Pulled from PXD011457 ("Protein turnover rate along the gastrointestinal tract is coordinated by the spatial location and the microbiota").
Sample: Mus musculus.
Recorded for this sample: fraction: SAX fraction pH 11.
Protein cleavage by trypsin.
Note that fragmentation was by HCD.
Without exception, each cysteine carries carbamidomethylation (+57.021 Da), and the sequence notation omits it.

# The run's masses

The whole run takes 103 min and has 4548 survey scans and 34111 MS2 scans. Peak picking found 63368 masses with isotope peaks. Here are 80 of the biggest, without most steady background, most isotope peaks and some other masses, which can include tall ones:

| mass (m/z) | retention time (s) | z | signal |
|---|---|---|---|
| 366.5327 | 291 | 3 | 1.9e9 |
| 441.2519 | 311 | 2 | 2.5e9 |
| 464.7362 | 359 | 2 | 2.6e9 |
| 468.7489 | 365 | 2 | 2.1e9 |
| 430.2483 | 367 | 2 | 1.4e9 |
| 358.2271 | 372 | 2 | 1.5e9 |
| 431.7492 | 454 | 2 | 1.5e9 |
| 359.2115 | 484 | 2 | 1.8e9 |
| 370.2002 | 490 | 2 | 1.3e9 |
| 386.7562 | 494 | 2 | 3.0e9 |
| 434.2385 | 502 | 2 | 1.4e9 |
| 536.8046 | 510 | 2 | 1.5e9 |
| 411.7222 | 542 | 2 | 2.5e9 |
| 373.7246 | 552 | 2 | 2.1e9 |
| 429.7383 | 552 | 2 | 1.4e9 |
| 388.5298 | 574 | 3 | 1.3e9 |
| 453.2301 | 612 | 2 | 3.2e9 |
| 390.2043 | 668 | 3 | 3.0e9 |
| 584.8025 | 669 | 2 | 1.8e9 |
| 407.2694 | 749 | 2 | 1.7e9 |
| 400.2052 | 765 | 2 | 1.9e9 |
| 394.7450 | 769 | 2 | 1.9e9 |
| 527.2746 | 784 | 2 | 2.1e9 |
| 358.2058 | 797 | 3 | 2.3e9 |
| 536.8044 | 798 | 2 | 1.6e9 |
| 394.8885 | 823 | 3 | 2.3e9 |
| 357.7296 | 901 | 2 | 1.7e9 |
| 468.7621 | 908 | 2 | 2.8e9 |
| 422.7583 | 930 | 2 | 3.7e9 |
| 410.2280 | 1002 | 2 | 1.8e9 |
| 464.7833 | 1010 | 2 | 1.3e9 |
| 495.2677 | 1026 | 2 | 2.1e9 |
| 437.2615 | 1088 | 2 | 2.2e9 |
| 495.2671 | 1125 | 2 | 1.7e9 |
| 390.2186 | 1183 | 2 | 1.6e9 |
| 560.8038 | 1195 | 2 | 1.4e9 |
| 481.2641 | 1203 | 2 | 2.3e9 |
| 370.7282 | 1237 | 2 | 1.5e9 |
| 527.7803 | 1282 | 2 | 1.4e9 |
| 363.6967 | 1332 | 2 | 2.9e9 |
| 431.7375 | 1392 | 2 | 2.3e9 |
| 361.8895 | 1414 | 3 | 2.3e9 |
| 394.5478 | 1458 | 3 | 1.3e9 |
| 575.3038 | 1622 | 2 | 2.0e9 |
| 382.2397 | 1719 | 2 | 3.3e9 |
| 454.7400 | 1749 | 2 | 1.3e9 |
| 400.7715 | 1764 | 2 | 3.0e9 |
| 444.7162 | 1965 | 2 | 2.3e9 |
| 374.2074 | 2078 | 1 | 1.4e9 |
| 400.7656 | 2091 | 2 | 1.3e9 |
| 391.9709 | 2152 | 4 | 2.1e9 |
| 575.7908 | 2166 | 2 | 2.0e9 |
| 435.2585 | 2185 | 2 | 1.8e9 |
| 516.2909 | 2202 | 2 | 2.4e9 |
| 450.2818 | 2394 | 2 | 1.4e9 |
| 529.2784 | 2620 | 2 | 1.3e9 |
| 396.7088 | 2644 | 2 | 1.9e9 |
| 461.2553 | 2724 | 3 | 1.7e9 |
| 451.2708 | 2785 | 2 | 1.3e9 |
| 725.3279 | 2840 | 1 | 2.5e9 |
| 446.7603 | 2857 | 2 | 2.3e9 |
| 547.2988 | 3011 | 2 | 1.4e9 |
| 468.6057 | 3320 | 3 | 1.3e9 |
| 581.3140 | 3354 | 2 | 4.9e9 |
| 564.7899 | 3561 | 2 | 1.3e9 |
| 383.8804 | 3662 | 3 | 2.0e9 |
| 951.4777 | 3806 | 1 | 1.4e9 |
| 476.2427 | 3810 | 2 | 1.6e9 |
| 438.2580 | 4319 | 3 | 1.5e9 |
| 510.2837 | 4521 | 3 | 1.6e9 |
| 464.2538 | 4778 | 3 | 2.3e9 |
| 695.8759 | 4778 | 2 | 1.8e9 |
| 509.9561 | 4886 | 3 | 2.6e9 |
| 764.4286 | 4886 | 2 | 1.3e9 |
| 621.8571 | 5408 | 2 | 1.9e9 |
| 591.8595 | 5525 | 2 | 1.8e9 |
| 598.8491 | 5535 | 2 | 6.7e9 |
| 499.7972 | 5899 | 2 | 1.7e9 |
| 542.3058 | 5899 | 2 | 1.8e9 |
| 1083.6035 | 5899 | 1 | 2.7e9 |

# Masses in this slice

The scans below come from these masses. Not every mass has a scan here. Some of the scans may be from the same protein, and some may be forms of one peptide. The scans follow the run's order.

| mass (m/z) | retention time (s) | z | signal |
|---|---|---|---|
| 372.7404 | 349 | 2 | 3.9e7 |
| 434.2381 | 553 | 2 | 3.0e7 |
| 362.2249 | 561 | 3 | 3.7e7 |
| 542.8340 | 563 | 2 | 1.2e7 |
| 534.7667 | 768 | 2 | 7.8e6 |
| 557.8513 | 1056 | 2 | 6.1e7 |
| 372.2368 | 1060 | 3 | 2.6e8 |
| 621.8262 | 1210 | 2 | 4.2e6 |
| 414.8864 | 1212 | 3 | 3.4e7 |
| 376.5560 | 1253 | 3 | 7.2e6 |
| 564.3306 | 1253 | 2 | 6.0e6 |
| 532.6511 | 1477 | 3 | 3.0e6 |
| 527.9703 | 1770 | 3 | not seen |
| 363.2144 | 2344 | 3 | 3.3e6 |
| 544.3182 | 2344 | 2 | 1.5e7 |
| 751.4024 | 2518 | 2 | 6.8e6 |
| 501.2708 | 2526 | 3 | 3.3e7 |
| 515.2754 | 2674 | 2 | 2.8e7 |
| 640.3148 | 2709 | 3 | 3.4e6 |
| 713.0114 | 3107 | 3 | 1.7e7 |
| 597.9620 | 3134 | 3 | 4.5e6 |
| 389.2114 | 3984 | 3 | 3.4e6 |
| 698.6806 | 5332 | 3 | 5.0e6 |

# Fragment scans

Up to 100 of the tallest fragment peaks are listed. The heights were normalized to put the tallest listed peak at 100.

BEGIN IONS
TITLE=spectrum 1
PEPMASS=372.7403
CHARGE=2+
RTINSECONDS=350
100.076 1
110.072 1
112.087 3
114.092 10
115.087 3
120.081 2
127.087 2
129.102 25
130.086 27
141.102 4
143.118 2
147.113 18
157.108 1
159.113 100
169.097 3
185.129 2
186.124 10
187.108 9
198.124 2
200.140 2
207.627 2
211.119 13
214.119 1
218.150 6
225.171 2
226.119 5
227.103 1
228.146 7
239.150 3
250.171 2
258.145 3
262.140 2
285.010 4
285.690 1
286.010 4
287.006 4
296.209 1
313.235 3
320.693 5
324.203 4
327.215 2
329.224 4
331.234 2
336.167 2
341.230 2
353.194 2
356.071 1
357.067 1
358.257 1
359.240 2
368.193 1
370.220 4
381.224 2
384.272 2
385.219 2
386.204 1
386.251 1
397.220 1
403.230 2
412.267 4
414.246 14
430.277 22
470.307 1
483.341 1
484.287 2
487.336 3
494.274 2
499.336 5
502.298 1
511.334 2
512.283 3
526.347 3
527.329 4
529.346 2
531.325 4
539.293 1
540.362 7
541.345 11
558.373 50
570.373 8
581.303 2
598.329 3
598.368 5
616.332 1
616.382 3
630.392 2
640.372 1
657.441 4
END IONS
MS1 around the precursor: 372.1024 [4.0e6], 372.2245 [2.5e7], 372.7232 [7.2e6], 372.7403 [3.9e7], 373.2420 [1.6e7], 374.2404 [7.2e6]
Peptide call: SVARIAK
Confidence in the match: 99%
Protein: Large ribosomal subunit protein eL8 (Rpl7a, P12970)
Assignments: 112.087 -> immonium R-NH3, 129.102 -> y1-H2O, 130.086 -> y1-NH3, 147.113 -> y1, 159.113 -> a2, 169.097 -> b2-H2O, 185.129 -> internal IA, 187.108 -> b2, 200.140 -> y2-H2O, 207.627 -> b4(2+), 218.150 -> y2, 228.146 -> internal AR, 258.145 -> b3, 327.215 -> internal VAR, 329.224 -> y6(2+), 331.234 -> y3, 341.230 -> internal ARI, 386.251 -> a4, 397.220 -> b4-NH3, 412.267 -> internal ARIA, 414.246 -> b4, 470.307 -> y4-NH3, 487.336 -> y4, 499.336 -> a5, 527.329 -> b5, 541.345 -> y5-NH3, 558.373 -> y5, 570.373 -> a6, 598.368 -> b6, 657.441 -> y6

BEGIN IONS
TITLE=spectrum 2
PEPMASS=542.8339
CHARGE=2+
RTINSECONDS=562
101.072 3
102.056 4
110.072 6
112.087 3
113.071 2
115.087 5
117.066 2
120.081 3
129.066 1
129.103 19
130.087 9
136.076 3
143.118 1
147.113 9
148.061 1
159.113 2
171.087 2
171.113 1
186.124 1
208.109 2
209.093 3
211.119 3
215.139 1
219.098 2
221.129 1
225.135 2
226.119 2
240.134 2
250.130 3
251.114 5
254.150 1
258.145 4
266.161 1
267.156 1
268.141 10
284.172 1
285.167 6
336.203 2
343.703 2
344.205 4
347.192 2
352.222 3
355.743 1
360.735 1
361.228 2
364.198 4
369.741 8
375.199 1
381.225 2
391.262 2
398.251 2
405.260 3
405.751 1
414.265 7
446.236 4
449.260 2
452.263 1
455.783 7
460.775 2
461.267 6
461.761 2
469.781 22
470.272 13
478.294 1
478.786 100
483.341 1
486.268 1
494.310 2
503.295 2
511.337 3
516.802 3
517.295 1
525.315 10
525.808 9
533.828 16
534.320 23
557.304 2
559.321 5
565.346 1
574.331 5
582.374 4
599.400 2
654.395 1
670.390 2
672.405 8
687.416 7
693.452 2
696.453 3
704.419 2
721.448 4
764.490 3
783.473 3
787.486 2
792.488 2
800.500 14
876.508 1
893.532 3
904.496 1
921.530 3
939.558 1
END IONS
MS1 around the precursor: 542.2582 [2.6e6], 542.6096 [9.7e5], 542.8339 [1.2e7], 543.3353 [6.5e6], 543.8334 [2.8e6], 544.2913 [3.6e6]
Peptide call: QRLLARAEK
Confidence in the match: 99%
Protein: Large ribosomal subunit protein eL8 (Rpl7a, P12970)
Assignments: 101.072 -> a1, 102.056 -> immonium E, 112.087 -> immonium R-NH3, 129.103 -> y1-H2O, 130.087 -> y1-NH3, 147.113 -> y1, 258.145 -> y2-H2O, 267.156 -> b2-H2O, 268.141 -> b2-NH3, 285.167 -> b2, 347.192 -> y3, 360.735 -> b6-H2O(2+), 361.228 -> b6-NH3(2+), 369.741 -> b6(2+), 381.225 -> b3-NH3, 398.251 -> b3, 405.260 -> b7(2+), 460.775 -> b8-H2O(2+), 461.267 -> b8-NH3(2+), 469.781 -> b8(2+), 483.341 -> a4, 486.268 -> y4-NH3, 494.310 -> b4-NH3, 503.295 -> y4, 511.337 -> b4, 533.828 -> precursor-H2O(2+), 534.320 -> precursor-NH3(2+), 557.304 -> y5-NH3, 565.346 -> b5-NH3, 574.331 -> y5, 582.374 -> b5, 670.390 -> y6-NH3, 687.416 -> y6, 721.448 -> b6-NH3, 783.473 -> y7-NH3, 792.488 -> b7-NH3, 800.500 -> y7, 921.530 -> b8-NH3

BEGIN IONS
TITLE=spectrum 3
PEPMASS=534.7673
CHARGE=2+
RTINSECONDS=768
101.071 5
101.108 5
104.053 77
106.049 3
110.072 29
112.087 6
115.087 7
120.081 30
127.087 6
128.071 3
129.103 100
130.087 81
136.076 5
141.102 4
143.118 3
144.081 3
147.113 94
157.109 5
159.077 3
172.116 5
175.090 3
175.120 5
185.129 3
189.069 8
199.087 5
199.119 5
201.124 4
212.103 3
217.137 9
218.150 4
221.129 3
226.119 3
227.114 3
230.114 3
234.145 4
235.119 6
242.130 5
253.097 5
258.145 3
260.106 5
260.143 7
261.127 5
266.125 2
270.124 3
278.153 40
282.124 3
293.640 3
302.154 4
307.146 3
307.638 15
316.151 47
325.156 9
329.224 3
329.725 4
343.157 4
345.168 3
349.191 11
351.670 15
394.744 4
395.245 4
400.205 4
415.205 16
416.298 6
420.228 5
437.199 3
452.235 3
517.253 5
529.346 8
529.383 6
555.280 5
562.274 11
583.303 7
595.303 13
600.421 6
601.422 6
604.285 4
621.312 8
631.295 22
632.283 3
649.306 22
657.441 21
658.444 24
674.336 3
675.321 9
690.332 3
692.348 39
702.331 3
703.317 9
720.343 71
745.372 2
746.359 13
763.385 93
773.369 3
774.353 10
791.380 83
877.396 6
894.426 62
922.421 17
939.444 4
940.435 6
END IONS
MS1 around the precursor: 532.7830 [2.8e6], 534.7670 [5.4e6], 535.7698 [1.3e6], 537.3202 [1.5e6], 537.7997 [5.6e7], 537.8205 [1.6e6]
Peptide call: RSGNFSAAMK
Confidence in the match: 99%
Protein: Protein SON (Son, Q9QX47)
Assignments: 101.108 -> immonium K, 104.053 -> immonium M, 112.087 -> immonium R-NH3, 120.081 -> immonium F, 129.103 -> y1-H2O, 130.087 -> y1-NH3, 147.113 -> y1, 159.077 -> internal SA, 212.103 -> internal SAA-H2O, 227.114 -> b2-NH3, 230.114 -> internal SAA, 260.143 -> y2-H2O, 261.127 -> y2-NH3, 278.153 -> y2, 316.151 -> b6-H2O(2+), 325.156 -> b6(2+), 349.191 -> y3, 351.670 -> b7-H2O(2+), 415.205 -> b4, 420.228 -> y4, 562.274 -> b5, 621.312 -> a6, 631.295 -> b6-H2O, 632.283 -> b6-NH3, 649.306 -> b6, 692.348 -> a7, 702.331 -> b7-H2O, 703.317 -> b7-NH3, 720.343 -> b7, 763.385 -> a8, 773.369 -> b8-H2O, 774.353 -> b8-NH3, 791.380 -> b8, 894.426 -> a9, 922.421 -> b9

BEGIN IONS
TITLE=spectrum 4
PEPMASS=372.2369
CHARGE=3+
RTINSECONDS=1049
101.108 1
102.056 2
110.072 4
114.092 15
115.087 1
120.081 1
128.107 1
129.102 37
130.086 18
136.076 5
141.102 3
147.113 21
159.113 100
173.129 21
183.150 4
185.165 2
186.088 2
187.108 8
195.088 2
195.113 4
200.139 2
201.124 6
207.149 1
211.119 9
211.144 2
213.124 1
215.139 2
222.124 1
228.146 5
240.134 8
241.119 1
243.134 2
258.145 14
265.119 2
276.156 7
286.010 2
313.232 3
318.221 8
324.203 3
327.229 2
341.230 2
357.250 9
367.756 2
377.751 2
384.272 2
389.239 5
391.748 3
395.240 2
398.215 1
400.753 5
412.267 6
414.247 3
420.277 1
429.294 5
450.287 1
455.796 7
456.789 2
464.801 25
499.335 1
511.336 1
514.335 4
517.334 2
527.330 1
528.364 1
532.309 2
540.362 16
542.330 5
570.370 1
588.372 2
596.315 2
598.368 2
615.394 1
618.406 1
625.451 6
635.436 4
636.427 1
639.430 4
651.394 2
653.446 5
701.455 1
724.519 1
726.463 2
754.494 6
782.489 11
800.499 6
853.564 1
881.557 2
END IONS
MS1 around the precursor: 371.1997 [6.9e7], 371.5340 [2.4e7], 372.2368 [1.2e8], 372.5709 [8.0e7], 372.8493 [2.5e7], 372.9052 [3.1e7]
Relative to scan 1, the neutral mass is about 370.22 Da heavier. The peaks in common include that scan's b2, b3, b4, b5, b6 and y1. Moved by the same mass, divided by the ion's charge: that scan's y2 to 588.372 (y5 here), y3 to 701.455 (y6 here), y6(2+) to 514.335 (y9(2+) here).
Peptide call: SVARIAKLEK
Confidence in the match: 99%
Protein: Large ribosomal subunit protein eL8 (Rpl7a, P12970)
Assignments: 101.108 -> immonium K, 102.056 -> immonium E, 129.102 -> y1-H2O, 130.086 -> y1-NH3, 147.113 -> y1, 159.113 -> a2, 187.108 -> b2, 200.139 -> internal AK, 215.139 -> internal LE-CO, 228.146 -> internal AR, 240.134 -> b3-H2O, 243.134 -> internal LE, 258.145 -> b3, 276.156 -> y2, 341.230 -> internal ARI, 389.239 -> y3, 412.267 -> internal ARIA, 414.247 -> b4, 420.277 -> b8(2+), 455.796 -> y8-H2O(2+), 464.801 -> y8(2+), 499.335 -> a5, 514.335 -> y9(2+), 517.334 -> y4, 527.330 -> b5, 570.370 -> a6, 588.372 -> y5, 598.368 -> b6, 701.455 -> y6, 726.463 -> b7

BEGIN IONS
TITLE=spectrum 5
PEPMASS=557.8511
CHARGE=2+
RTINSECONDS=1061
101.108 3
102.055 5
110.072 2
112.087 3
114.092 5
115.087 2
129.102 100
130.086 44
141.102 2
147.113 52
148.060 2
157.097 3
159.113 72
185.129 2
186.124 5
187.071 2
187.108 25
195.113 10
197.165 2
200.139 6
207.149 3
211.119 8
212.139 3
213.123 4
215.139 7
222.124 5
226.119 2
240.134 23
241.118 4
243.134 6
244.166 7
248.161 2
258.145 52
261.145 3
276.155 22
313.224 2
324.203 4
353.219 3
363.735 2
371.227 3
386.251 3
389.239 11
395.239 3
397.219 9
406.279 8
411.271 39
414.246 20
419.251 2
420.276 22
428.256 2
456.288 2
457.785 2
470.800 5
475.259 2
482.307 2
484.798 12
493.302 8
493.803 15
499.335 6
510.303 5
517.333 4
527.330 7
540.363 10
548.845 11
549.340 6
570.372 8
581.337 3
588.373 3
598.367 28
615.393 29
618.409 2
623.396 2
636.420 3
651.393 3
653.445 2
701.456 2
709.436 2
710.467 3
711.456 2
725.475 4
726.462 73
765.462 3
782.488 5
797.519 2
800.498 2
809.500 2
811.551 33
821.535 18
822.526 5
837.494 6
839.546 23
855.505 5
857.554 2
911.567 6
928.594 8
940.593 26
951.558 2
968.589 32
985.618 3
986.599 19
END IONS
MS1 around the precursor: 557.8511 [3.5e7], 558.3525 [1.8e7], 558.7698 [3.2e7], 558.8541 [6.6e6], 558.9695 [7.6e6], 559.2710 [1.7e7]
Same neutral mass as scan 4, in a different charge state and at about the same time. The peaks in common include that scan's b7, b8(2+), y1, y2, y3, y4, y5 and y6.
Peptide call: SVARIAKLEK
Confidence in the match: 99%
Protein: Large ribosomal subunit protein eL8 (Rpl7a, P12970)
Assignments: 101.108 -> immonium K, 102.055 -> immonium E, 112.087 -> immonium R-NH3, 129.102 -> y1-H2O, 130.086 -> y1-NH3, 147.113 -> y1, 159.113 -> a2, 185.129 -> internal IA, 187.108 -> b2, 200.139 -> internal AK, 215.139 -> internal LE-CO, 240.134 -> b3-H2O, 243.134 -> internal LE, 258.145 -> b3, 276.155 -> y2, 313.224 -> internal IAK, 363.735 -> b7(2+), 371.227 -> y3-H2O, 386.251 -> a4, 389.239 -> y3, 397.219 -> b4-NH3, 411.271 -> b8-H2O(2+), 414.246 -> b4, 420.276 -> b8(2+), 456.288 -> y8-NH3(2+), 484.798 -> b9(2+), 499.335 -> a5, 510.303 -> b5-NH3, 517.333 -> y4, 527.330 -> b5, 548.845 -> precursor-H2O(2+), 549.340 -> precursor-NH3(2+), 570.372 -> a6, 581.337 -> b6-NH3, 588.373 -> y5, 598.367 -> b6, 701.456 -> y6, 709.436 -> b7-NH3, 726.462 -> b7, 811.551 -> a8, 821.535 -> b8-H2O, 822.526 -> b8-NH3, 839.546 -> b8, 857.554 -> y7, 911.567 -> y8-NH3, 928.594 -> y8, 940.593 -> a9, 951.558 -> b9-NH3, 968.589 -> b9

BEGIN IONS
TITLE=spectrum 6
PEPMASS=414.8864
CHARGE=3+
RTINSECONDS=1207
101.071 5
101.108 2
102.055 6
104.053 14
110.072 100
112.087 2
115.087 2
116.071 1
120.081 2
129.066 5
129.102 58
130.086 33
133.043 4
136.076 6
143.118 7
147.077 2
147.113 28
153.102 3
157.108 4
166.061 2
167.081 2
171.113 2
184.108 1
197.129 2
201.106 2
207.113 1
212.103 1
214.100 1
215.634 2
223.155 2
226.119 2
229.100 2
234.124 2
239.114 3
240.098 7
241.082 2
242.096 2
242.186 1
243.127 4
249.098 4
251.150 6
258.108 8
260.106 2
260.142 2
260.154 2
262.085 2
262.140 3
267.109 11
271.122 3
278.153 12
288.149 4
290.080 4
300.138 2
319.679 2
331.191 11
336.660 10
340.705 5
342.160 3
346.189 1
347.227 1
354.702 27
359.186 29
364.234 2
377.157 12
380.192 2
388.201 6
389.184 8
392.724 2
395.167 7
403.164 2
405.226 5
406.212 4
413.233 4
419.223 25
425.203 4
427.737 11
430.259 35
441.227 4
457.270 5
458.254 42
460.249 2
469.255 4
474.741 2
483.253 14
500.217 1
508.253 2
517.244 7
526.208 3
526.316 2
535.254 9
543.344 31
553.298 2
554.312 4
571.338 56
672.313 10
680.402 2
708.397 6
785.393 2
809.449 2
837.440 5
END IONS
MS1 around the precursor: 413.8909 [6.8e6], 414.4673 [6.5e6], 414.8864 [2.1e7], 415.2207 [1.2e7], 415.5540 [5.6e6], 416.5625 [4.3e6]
Peptide call: RMAVLHEQMK
Confidence in the match: 99%
Protein: Nuclear autoantigenic sperm protein (Nasp, Q99MD9)
Assignments: 101.071 -> immonium Q, 101.108 -> immonium K, 102.055 -> immonium E, 104.053 -> immonium M, 110.072 -> immonium H, 112.087 -> immonium R-NH3, 129.102 -> y1-H2O, 130.086 -> y1-NH3, 143.118 -> internal AV-CO, 147.113 -> y1, 171.113 -> internal AV, 223.155 -> internal LH-CO, 239.114 -> internal HE-CO, 240.098 -> internal EQ-H2O, 249.098 -> internal HE-H2O, 251.150 -> internal LH, 258.108 -> internal EQ, 260.106 -> internal QM, 260.142 -> y2-H2O, 260.154 -> a2, 267.109 -> internal HE, 271.122 -> b2-NH3, 278.153 -> y2, 288.149 -> b2, 331.191 -> a3, 336.660 -> y5(2+), 342.160 -> b3-NH3, 346.189 -> b6-NH3(2+), 354.702 -> b6(2+), 359.186 -> b3, 377.157 -> internal HEQ-H2O, 380.192 -> internal LHE, 388.201 -> y3-H2O, 389.184 -> y3-NH3, 395.167 -> internal HEQ, 406.212 -> y3, 419.223 -> b7(2+), 430.259 -> a4, 441.227 -> b4-NH3, 458.254 -> b4, 474.741 -> b8-NH3(2+), 483.253 -> b8(2+), 508.253 -> internal LHEQ, 517.244 -> y4-H2O, 526.208 -> internal HEQM, 535.254 -> y4, 543.344 -> a5, 554.312 -> b5-NH3, 571.338 -> b5, 672.313 -> y5, 680.402 -> a6, 708.397 -> b6, 785.393 -> y6, 809.449 -> a7, 837.440 -> b7

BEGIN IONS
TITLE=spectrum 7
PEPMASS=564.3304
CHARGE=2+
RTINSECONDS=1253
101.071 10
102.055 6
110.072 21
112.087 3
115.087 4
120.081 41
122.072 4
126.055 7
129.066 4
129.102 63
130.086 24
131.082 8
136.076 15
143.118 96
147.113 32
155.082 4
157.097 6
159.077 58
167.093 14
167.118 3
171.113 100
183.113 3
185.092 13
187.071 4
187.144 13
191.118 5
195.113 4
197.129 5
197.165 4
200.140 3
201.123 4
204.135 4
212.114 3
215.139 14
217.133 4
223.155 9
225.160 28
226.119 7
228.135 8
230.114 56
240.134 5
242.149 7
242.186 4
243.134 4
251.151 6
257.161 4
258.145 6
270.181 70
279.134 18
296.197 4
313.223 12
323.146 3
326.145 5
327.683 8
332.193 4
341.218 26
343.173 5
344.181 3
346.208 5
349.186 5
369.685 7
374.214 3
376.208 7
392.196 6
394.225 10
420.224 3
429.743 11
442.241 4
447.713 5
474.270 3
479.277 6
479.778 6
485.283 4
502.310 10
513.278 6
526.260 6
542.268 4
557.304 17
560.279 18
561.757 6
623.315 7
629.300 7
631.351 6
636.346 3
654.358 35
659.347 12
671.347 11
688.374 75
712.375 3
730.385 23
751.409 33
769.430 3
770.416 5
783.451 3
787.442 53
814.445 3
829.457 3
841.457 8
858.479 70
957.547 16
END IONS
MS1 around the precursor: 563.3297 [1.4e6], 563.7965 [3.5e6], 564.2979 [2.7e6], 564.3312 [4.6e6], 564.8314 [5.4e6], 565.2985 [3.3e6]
Peptide call: GLVAVGERAQK
Confidence in the match: 99%
Protein: Protein SON (Son, Q9QX47)
Assignments: 101.071 -> immonium Q, 102.055 -> immonium E, 112.087 -> immonium R-NH3, 129.102 -> y1-H2O, 130.086 -> y1-NH3, 143.118 -> a2, 147.113 -> y1, 157.097 -> internal VG, 171.113 -> b2, 187.071 -> internal GE, 228.135 -> internal AVG, 242.186 -> a3, 257.161 -> y2-H2O, 258.145 -> y2-NH3, 270.181 -> b3, 313.223 -> a4, 341.218 -> b4, 343.173 -> internal GER, 346.208 -> y3, 394.225 -> y7(2+), 429.743 -> y8(2+), 442.241 -> internal VGER, 479.277 -> y9(2+), 479.778 -> y9(2+) isotope, 485.283 -> y4-NH3, 502.310 -> y4, 631.351 -> y5, 671.347 -> y6-NH3, 688.374 -> y6, 769.430 -> y7-H2O, 770.416 -> y7-NH3, 787.442 -> y7, 841.457 -> y8-NH3, 858.479 -> y8, 957.547 -> y9
Further peaks fit a co-eluting peptide: TGAFPPPQGQK (2+), giving 159.077 -> b2, 230.114 -> b3, 332.193 -> y3, 557.304 -> y5, 654.358 -> y6, 751.409 -> y7

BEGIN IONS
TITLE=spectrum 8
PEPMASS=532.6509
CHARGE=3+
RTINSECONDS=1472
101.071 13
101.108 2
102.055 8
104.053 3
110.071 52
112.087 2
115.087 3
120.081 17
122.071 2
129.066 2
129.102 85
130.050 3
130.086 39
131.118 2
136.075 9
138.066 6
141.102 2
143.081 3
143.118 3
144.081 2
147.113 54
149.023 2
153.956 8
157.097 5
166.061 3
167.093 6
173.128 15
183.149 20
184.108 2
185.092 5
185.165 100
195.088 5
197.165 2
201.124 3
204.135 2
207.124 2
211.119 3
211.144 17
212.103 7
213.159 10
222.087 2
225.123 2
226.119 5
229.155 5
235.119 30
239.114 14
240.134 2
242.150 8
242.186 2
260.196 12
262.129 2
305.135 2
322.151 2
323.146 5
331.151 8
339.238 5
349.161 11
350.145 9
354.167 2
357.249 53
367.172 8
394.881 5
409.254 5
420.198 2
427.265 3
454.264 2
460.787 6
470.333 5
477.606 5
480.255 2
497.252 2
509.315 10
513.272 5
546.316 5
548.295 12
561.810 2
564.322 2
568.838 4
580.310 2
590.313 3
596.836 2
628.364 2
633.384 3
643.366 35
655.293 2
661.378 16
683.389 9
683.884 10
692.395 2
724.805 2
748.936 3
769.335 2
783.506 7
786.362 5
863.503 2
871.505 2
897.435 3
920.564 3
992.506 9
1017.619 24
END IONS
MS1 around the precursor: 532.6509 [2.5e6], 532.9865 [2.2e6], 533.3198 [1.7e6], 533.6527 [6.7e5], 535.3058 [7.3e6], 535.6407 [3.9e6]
Peptide call: VIQTHPHANKLPLK
Confidence in the match: 99%
Protein: Actin-histidine N-methyltransferase (Setd3, Q91WC0)
Assignments: 101.071 -> immonium Q, 101.108 -> immonium K, 110.071 -> immonium H, 129.102 -> y1-H2O, 130.086 -> y1-NH3, 147.113 -> y1, 183.149 -> internal LP-CO, 185.165 -> a2, 207.124 -> internal HP-CO, 211.119 -> internal TH-CO, 211.144 -> internal LP, 213.159 -> b2, 235.119 -> internal HP, 239.114 -> internal TH, 242.150 -> internal IQ, 242.186 -> y2-H2O, 260.196 -> y2, 323.146 -> internal HAN, 339.238 -> y3-H2O, 349.161 -> internal QTH-H2O, 357.249 -> y3, 367.172 -> internal QTH, 420.198 -> internal PHAN, 427.265 -> internal ANKL, 460.787 -> y8(2+), 470.333 -> y4, 480.255 -> internal IQTH, 509.315 -> y9(2+), 548.295 -> internal PHANK, 628.364 -> y11(2+), 661.378 -> internal PHANKL, 683.389 -> y12-H2O(2+), 683.884 -> y12-NH3(2+), 692.395 -> y12(2+), 748.936 -> y13(2+), 783.506 -> y7, 920.564 -> y8, 1017.619 -> y9

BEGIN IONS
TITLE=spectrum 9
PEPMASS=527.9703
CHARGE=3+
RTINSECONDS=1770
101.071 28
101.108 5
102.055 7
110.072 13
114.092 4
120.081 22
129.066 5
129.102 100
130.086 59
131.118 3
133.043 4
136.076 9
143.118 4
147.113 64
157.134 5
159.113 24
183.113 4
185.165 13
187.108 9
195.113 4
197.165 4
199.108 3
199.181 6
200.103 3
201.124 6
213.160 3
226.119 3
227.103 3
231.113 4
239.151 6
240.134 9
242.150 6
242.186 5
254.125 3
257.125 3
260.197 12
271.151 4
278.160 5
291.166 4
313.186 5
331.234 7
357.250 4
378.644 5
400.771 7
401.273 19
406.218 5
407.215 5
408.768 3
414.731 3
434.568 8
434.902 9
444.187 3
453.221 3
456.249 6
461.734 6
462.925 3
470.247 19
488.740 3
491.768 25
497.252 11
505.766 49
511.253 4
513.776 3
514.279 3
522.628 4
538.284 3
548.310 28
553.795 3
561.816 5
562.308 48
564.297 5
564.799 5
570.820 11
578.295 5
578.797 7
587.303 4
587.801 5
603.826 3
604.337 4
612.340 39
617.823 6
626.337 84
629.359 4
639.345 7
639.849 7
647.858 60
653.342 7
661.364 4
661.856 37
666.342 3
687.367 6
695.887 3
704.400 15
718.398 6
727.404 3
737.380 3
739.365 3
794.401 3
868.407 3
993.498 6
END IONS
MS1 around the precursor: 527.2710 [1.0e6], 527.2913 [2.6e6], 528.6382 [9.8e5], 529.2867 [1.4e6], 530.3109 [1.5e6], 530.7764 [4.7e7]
Peptide call: NRQRQAGQALQALK
Confidence in the match: 99%
Protein: Interferon-induced very large GTPase 1 (Gvin1, Q80SU7)
Assignments: 101.071 -> immonium Q, 101.108 -> immonium K, 129.066 -> internal AG, 129.102 -> y1-H2O, 130.086 -> y1-NH3, 147.113 -> y1, 200.103 -> internal QA, 242.150 -> internal LQ, 242.186 -> y2-H2O, 254.125 -> b2-NH3, 257.125 -> internal QAG, 260.197 -> y2, 271.151 -> b2, 278.160 -> b4(2+), 313.186 -> internal QAL, 331.234 -> y3, 406.218 -> b7(2+), 461.734 -> b8-NH3(2+), 470.247 -> b8(2+), 497.252 -> b9-NH3(2+), 505.766 -> b9(2+), 538.284 -> b4-NH3, 553.795 -> b10-NH3(2+), 562.308 -> b10(2+), 617.823 -> b11-NH3(2+), 626.337 -> b11(2+), 653.342 -> b12-NH3(2+), 661.856 -> b12(2+), 666.342 -> b5-NH3, 718.398 -> b13(2+), 737.380 -> b6-NH3, 794.401 -> b7-NH3, 993.498 -> b9-NH3

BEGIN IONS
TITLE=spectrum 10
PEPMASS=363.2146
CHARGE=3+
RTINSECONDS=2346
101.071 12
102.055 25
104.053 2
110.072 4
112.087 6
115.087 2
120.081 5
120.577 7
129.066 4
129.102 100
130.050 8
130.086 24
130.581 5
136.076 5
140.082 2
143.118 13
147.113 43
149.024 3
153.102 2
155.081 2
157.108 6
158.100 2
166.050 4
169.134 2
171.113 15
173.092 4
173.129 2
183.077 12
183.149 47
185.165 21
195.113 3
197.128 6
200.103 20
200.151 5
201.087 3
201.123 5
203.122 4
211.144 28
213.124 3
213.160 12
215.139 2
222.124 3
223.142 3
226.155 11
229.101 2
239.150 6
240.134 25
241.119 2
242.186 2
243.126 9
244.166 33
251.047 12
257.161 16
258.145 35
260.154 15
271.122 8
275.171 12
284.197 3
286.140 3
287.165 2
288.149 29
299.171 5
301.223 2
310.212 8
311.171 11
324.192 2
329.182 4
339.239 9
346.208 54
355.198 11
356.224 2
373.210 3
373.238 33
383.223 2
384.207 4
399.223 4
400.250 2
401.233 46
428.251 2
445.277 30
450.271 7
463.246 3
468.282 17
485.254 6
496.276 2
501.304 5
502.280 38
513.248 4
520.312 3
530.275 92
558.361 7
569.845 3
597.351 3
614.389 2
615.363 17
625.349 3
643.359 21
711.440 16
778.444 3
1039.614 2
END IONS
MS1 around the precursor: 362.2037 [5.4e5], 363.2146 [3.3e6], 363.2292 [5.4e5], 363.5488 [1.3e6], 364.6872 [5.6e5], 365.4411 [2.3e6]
Peptide call: RMLELVAQK
Confidence in the match: 99%
Protein: UBX domain-containing protein 1 (Ubxn1, Q922Y1)
Assignments: 101.071 -> immonium Q, 102.055 -> immonium E, 104.053 -> immonium M, 112.087 -> immonium R-NH3, 129.102 -> y1-H2O, 130.086 -> y1-NH3, 147.113 -> y1, 223.142 -> y4(2+), 257.161 -> y2-H2O, 258.145 -> y2-NH3, 260.154 -> a2, 271.122 -> b2-NH3, 275.171 -> y2, 284.197 -> internal LVA, 288.149 -> b2, 299.171 -> internal VAQ, 329.182 -> y3-NH3, 346.208 -> y3, 373.238 -> a3, 383.223 -> b3-H2O, 384.207 -> b3-NH3, 401.233 -> b3, 428.251 -> y4-NH3, 445.277 -> y4, 502.280 -> a4, 513.248 -> b4-NH3, 530.275 -> b4, 558.361 -> y5, 615.363 -> a5, 625.349 -> b5-H2O, 643.359 -> b5
Further peaks fit a co-eluting peptide: VPLVAEKPLKEPK (4+), giving 197.128 -> b2, 244.166 -> y2, 310.212 -> b3, 373.210 -> y3, 501.304 -> y4, 614.389 -> y5, 711.440 -> y6, 1039.614 -> y9

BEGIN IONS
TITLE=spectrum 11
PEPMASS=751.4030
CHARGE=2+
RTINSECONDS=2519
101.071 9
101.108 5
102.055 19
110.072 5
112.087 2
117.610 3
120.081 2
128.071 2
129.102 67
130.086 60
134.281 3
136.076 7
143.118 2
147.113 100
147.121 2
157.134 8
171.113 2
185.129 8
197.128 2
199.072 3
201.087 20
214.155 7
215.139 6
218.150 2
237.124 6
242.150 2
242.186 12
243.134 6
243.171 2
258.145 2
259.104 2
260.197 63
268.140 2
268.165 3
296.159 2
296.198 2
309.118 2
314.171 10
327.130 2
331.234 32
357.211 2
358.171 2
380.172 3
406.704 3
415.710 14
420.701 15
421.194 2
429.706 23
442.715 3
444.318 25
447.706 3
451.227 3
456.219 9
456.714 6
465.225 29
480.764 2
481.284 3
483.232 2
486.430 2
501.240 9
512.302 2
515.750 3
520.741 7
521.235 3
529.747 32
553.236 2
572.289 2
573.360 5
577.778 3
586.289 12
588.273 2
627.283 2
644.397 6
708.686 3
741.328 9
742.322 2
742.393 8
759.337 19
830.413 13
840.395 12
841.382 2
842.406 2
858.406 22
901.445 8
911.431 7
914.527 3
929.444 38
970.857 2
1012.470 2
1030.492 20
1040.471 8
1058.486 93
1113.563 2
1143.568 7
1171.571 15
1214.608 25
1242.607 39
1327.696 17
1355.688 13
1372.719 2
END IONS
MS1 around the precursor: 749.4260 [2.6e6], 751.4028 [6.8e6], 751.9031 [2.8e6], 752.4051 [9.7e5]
Peptide call: ESQRSGNVAELALK
Confidence in the match: 99%
Protein: Nuclear autoantigenic sperm protein (Nasp, Q99MD9)
Assignments: 101.071 -> immonium Q, 101.108 -> immonium K, 102.055 -> a1, 112.087 -> immonium R-NH3, 129.102 -> y1-H2O, 130.086 -> y1-NH3, 143.118 -> internal VA-CO, 147.113 -> y1, 157.134 -> internal LA-CO, 171.113 -> internal VA, 185.129 -> internal LA, 199.072 -> b2-H2O, 201.087 -> internal AE, 215.139 -> internal EL-CO, 242.186 -> y2-H2O, 243.134 -> internal EL, 243.171 -> y2-NH3, 259.104 -> internal SGN, 260.197 -> y2, 296.159 -> internal AEL-H2O, 314.171 -> internal AEL, 327.130 -> b3-H2O, 331.234 -> y3, 358.171 -> internal SGNV, 380.172 -> b7(2+), 420.701 -> b8-H2O(2+), 421.194 -> b8-NH3(2+), 429.706 -> b8(2+), 444.318 -> y4, 456.219 -> b9-H2O(2+), 456.714 -> b9-NH3(2+), 465.225 -> b9(2+), 483.232 -> b4-H2O, 501.240 -> b4, 520.741 -> b10-H2O(2+), 521.235 -> b10-NH3(2+), 529.747 -> b10(2+), 573.360 -> y5, 577.778 -> b11-NH3(2+), 586.289 -> b11(2+), 588.273 -> b5, 627.283 -> b6-H2O, 644.397 -> y6, 741.328 -> b7-H2O, 742.393 -> precursor-H2O(2+), 759.337 -> b7, 830.413 -> a8, 840.395 -> b8-H2O, 841.382 -> b8-NH3, 858.406 -> b8, 901.445 -> a9, 911.431 -> b9-H2O, 914.527 -> y9, 929.444 -> b9, 1030.492 -> a10, 1040.471 -> b10-H2O, 1058.486 -> b10, 1143.568 -> a11, 1171.571 -> b11, 1214.608 -> a12, 1242.607 -> b12, 1327.696 -> a13, 1355.688 -> b13

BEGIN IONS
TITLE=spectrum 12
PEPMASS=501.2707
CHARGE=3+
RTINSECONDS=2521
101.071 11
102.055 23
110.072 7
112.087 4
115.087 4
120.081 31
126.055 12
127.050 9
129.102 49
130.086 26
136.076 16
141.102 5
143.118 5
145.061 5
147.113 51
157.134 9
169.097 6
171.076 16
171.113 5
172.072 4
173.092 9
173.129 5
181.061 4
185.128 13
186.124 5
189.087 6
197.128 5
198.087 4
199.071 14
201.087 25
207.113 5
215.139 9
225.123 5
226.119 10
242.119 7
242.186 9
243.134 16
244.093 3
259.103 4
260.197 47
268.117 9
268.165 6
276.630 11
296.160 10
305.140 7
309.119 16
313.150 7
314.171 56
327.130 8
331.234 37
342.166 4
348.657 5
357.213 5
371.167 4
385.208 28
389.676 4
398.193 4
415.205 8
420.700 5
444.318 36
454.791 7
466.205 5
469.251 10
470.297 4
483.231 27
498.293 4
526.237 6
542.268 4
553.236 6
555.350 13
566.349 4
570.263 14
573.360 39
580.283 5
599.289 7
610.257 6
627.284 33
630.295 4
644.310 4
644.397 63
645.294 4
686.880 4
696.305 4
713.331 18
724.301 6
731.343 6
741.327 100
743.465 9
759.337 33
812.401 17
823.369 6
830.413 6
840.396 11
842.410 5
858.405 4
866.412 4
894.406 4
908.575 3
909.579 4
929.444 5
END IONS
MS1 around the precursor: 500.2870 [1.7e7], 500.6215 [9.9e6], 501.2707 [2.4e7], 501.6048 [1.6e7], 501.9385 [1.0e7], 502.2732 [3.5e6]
The same neutral mass as scan 11, in a different charge state and at about the same time. Shared peaks include scan 11's b8, b9, y1, y2, y3, y4, y5 and y6.
Peptide call: ESQRSGNVAELALK
Confidence in the match: 99%
Protein: Nuclear autoantigenic sperm protein (Nasp, Q99MD9)
Assignments: 101.071 -> immonium Q, 102.055 -> a1, 112.087 -> immonium R-NH3, 127.050 -> internal SG-H2O, 129.102 -> y1-H2O, 130.086 -> y1-NH3, 143.118 -> internal VA-CO, 145.061 -> internal SG, 147.113 -> y1, 157.134 -> internal LA-CO, 171.113 -> internal VA, 172.072 -> internal GN, 173.092 -> internal AE-CO, 185.128 -> internal LA, 189.087 -> a2, 199.071 -> b2-H2O, 201.087 -> internal AE, 215.139 -> internal EL-CO, 225.123 -> internal EL-H2O, 242.119 -> b4-H2O(2+), 242.186 -> y2-H2O, 243.134 -> internal EL, 259.103 -> internal SGN, 260.197 -> y2, 296.160 -> internal AEL-H2O, 314.171 -> internal AEL, 327.130 -> b3-H2O, 331.234 -> y3, 371.167 -> b7-H2O(2+), 385.208 -> internal AELA, 415.205 -> internal RSGN, 420.700 -> b8-H2O(2+), 444.318 -> y4, 483.231 -> b4-H2O, 555.350 -> y5-H2O, 570.263 -> b5-H2O, 573.360 -> y5, 627.284 -> b6-H2O, 644.397 -> y6, 645.294 -> b6, 686.880 -> y13(2+), 731.343 -> a7, 741.327 -> b7-H2O, 743.465 -> y7, 759.337 -> b7, 830.413 -> a8, 840.396 -> b8-H2O, 858.405 -> b8, 929.444 -> b9

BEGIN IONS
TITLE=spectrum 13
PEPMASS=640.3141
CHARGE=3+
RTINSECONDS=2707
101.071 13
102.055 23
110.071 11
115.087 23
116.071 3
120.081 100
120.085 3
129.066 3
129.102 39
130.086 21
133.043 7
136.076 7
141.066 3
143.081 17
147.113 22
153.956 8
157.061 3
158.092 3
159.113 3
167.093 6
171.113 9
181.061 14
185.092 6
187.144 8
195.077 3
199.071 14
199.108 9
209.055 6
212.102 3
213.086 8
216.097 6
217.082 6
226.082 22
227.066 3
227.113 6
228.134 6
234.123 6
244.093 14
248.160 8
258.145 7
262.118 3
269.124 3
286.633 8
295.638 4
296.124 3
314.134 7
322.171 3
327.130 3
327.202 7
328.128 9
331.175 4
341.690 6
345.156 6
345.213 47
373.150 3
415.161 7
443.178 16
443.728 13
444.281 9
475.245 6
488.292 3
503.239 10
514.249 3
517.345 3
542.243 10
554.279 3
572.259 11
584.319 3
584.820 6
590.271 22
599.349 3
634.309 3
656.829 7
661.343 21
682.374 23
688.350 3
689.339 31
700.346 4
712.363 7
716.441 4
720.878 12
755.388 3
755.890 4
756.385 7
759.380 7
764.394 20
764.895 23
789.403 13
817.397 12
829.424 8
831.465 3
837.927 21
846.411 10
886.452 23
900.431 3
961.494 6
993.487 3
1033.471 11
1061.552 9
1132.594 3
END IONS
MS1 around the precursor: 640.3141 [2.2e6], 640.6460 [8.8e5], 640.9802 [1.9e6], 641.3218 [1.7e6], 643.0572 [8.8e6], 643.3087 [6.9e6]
Peptide call: SRCVSVQTDPTDEVPTK
Confidence in the match: 99%
Protein: Protein SON (Son, Q9QX47)
Assignments: 101.071 -> immonium Q, 102.055 -> immonium E, 116.071 -> y2-NH3(2+), 129.102 -> y1-H2O, 130.086 -> y1-NH3, 133.043 -> immonium C(cam), 147.113 -> y1, 227.113 -> b2-NH3, 248.160 -> y2, 286.633 -> b5-H2O(2+), 295.638 -> b5(2+), 296.124 -> internal TDP-H2O, 314.134 -> internal TDP, 327.202 -> y3-H2O, 345.213 -> y3, 443.178 -> internal PTDE, 443.728 -> y8(2+), 444.281 -> y4, 475.245 -> a4, 503.239 -> b4, 542.243 -> internal PTDEV, 572.259 -> b5-H2O, 590.271 -> b5, 634.309 -> precursor-H2O(3+), 661.343 -> a6, 688.350 -> y6, 689.339 -> b6, 789.403 -> y7, 817.397 -> b7, 886.452 -> y8, 900.431 -> b8-H2O, 1033.471 -> b9

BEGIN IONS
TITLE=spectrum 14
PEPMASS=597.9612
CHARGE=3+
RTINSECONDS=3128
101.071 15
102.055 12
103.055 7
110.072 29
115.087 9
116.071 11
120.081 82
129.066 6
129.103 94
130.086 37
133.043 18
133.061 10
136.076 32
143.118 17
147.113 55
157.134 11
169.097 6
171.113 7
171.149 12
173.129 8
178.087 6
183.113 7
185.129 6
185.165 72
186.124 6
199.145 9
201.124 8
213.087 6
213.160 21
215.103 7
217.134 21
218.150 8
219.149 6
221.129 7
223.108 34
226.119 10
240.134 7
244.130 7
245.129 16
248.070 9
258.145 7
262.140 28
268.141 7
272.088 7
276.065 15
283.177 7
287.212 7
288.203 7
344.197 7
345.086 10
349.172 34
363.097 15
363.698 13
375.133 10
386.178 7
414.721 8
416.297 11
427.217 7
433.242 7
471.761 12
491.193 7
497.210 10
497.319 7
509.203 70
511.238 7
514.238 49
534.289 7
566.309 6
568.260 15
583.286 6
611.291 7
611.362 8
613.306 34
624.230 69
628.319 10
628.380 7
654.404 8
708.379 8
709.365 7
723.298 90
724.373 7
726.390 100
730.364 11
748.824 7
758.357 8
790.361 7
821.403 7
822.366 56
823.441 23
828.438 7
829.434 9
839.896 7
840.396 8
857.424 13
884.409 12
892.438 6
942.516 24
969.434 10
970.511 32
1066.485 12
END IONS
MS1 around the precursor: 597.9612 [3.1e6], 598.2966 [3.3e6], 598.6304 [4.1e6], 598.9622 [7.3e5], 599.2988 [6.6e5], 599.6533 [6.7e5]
Peptide call: IVQRNDPFVVDCSDK
Confidence in the match: 99%
Protein: AT-rich interactive domain-containing protein 1A (Arid1a, A2BH40)
Assignments: 101.071 -> immonium Q, 120.081 -> immonium F, 129.103 -> y1-H2O, 130.086 -> y1-NH3, 133.043 -> immonium C(cam), 147.113 -> y1, 171.149 -> internal VV-CO, 185.165 -> a2, 199.145 -> internal VV, 213.087 -> internal DP, 213.160 -> b2, 215.103 -> internal VD, 217.134 -> internal PF-CO, 244.130 -> y2-H2O, 245.129 -> internal PF, 248.070 -> internal CS, 262.140 -> y2, 276.065 -> internal DC, 344.197 -> internal PFV, 345.086 -> internal DCS-H2O, 349.172 -> y3, 363.097 -> internal DCS, 363.698 -> b6(2+), 375.133 -> internal VDC, 386.178 -> internal RND, 491.193 -> y4-H2O, 497.319 -> b4, 509.203 -> y4, 514.238 -> internal QRND, 611.362 -> b5, 624.230 -> y5, 708.379 -> b6-H2O, 709.365 -> b6-NH3, 723.298 -> y6, 726.390 -> b6, 790.361 -> y13(2+), 822.366 -> y7, 823.441 -> b7, 839.896 -> y14(2+), 840.396 -> y14(2+) isotope, 942.516 -> a8, 969.434 -> y8, 970.511 -> b8, 1066.485 -> y9

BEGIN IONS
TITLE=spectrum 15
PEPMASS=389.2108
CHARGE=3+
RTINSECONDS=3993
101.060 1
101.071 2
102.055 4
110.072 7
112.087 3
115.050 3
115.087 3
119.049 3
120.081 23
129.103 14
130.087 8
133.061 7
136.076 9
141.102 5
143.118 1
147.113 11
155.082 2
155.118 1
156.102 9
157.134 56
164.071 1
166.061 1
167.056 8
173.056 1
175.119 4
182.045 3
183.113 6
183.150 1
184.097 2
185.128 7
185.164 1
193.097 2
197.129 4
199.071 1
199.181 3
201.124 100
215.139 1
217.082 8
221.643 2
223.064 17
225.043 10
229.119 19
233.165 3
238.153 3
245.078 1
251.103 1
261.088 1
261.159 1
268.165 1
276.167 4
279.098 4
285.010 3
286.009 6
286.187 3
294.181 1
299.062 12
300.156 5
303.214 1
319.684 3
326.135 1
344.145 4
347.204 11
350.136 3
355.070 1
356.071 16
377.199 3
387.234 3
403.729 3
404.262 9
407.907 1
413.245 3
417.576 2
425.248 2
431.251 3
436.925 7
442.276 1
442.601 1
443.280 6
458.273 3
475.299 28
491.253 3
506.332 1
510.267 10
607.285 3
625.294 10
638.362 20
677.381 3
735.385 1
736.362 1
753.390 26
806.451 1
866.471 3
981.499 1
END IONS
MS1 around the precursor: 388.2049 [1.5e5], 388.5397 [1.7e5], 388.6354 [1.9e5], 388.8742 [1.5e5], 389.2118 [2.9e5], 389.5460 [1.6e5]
Peptide call: LDAEVYKTAR
Confidence in the match: 98%
Protein: Potassium/sodium hyperpolarization-activated cyclic nucleotide-gated channel 3 (Hcn3, O88705)
Assignments: 102.055 -> immonium E, 112.087 -> immonium R-NH3, 136.076 -> immonium Y, 175.119 -> y1, 201.124 -> a2, 229.119 -> b2, 238.153 -> y4(2+), 300.156 -> b3, 319.684 -> y5(2+), 347.204 -> y3, 458.273 -> y4-NH3, 475.299 -> y4, 638.362 -> y5, 866.471 -> y7

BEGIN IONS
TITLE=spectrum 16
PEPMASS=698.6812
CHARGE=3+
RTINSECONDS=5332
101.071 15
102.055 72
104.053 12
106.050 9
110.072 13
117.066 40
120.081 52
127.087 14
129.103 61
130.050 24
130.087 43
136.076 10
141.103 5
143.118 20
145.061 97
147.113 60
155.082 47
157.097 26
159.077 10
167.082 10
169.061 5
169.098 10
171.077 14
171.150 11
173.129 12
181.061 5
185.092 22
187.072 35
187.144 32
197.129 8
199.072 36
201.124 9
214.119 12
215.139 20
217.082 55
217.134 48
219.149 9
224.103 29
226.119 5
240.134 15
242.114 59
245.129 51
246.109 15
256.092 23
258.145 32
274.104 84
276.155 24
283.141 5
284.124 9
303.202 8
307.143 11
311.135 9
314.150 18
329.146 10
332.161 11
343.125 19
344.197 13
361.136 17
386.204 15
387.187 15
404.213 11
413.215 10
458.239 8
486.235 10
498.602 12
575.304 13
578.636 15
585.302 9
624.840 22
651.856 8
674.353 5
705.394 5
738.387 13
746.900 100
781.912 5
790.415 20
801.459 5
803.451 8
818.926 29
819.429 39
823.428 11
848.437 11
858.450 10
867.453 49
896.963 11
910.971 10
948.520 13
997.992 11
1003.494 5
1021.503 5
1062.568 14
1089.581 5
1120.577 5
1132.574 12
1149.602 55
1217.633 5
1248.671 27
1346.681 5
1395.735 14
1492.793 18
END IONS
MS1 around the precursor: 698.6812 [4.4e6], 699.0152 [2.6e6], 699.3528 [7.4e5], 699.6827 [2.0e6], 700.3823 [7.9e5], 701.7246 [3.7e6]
Peptide call: SGESPGSPFVSNFRQLQEK
Confidence in the match: 99%
Protein: Isoform 3 of TSC22 domain family protein 3 (Tsc22d3, Q9Z2S7-3) (or a close relative)
Assignments: 101.071 -> immonium Q, 102.055 -> immonium E, 117.066 -> a2, 120.081 -> immonium F, 127.087 -> internal PG-CO, 129.103 -> y1-H2O, 130.087 -> y1-NH3, 145.061 -> b2, 147.113 -> y1, 155.082 -> internal PG, 157.097 -> internal SP-CO, 159.077 -> internal GE-CO, 167.082 -> internal SP-H2O, 169.061 -> internal GE-H2O, 185.092 -> internal SP, 187.072 -> internal GE, 199.072 -> internal ES-H2O, 217.082 -> internal ES, 217.134 -> internal PF-CO, 224.103 -> internal SPG-H2O, 242.114 -> internal SPG, 245.129 -> internal PF, 246.109 -> a3, 256.092 -> b3-H2O, 258.145 -> y2-H2O, 274.104 -> b3, 276.155 -> y2, 314.150 -> internal SPF-H2O, 329.146 -> internal SPGS, 332.161 -> internal SPF, 343.125 -> b4-H2O, 344.197 -> internal PFV, 361.136 -> b4, 386.204 -> y3-H2O, 387.187 -> y3-NH3, 404.213 -> y3, 486.235 -> internal PGSPF, 575.304 -> y9(2+), 585.302 -> internal PGSPFV, 624.840 -> y10(2+), 738.387 -> y12-NH3(2+), 746.900 -> y12(2+), 790.415 -> y13(2+), 801.459 -> y6, 818.926 -> y14(2+), 819.429 -> y14(2+) isotope, 858.450 -> y15-H2O(2+), 867.453 -> y15(2+), 910.971 -> y16(2+), 948.520 -> y7, 1062.568 -> y8, 1132.574 -> y9-NH3, 1149.602 -> y9, 1248.671 -> y10, 1395.735 -> y11, 1492.793 -> y12

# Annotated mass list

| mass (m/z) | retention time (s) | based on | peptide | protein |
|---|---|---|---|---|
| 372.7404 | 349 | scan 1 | SVARIAK | Rpl7a |
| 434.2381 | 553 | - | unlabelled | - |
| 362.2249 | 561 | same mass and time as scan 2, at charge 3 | QRLLARAEK | Rpl7a |
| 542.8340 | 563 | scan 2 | QRLLARAEK | Rpl7a |
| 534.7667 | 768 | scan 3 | RSGNFSAAMK | Son |
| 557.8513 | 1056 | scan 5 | SVARIAKLEK | Rpl7a |
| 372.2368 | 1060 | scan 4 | SVARIAKLEK | Rpl7a |
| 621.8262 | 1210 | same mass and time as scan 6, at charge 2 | RMAVLHEQMK | Nasp |
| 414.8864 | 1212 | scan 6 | RMAVLHEQMK | Nasp |
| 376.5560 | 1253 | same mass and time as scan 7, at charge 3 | GLVAVGERAQK | Son |
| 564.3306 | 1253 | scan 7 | GLVAVGERAQK | Son |
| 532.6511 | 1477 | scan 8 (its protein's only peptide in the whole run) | VIQTHPHANKLPLK | Setd3 (rests on one peptide) |
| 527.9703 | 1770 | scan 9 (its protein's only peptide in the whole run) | NRQRQAGQALQALK | Gvin1 (rests on one peptide) |
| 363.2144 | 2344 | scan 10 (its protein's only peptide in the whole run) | RMLELVAQK | Ubxn1 (rests on one peptide) |
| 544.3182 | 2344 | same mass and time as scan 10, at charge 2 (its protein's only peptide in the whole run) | RMLELVAQK | Ubxn1 (rests on one peptide) |
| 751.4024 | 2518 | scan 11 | ESQRSGNVAELALK | Nasp |
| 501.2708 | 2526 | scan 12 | ESQRSGNVAELALK | Nasp |
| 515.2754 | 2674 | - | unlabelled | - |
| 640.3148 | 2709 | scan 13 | SRCVSVQTDPTDEVPTK | Son |
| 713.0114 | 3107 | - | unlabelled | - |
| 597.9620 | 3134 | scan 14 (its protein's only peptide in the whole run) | IVQRNDPFVVDCSDK | Arid1a (rests on one peptide) |
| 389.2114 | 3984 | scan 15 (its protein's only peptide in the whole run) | LDAEVYKTAR | Hcn3 (rests on one peptide) |
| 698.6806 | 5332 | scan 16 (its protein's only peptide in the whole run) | SGESPGSPFVSNFRQLQEK | Tsc22d3 (or a close relative) (rests on one peptide) |

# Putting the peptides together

- Scans 1, 2, 4 and 5: 3 peptides of Large ribosomal subunit protein eL8 (Rpl7a, P12970). These scans cover residues 112-120 and 246-255 of its 266 residues.
- Scans 3, 7 and 13: 3 peptides of Protein SON (Son, Q9QX47). These scans cover residues 90-106 and 2363-2383 of its 2444 residues.
- Scans 6, 11 and 12: 2 peptides of Nuclear autoantigenic sperm protein (Nasp, Q99MD9). These scans cover residues 603-612 and 644-657 of its 773 residues.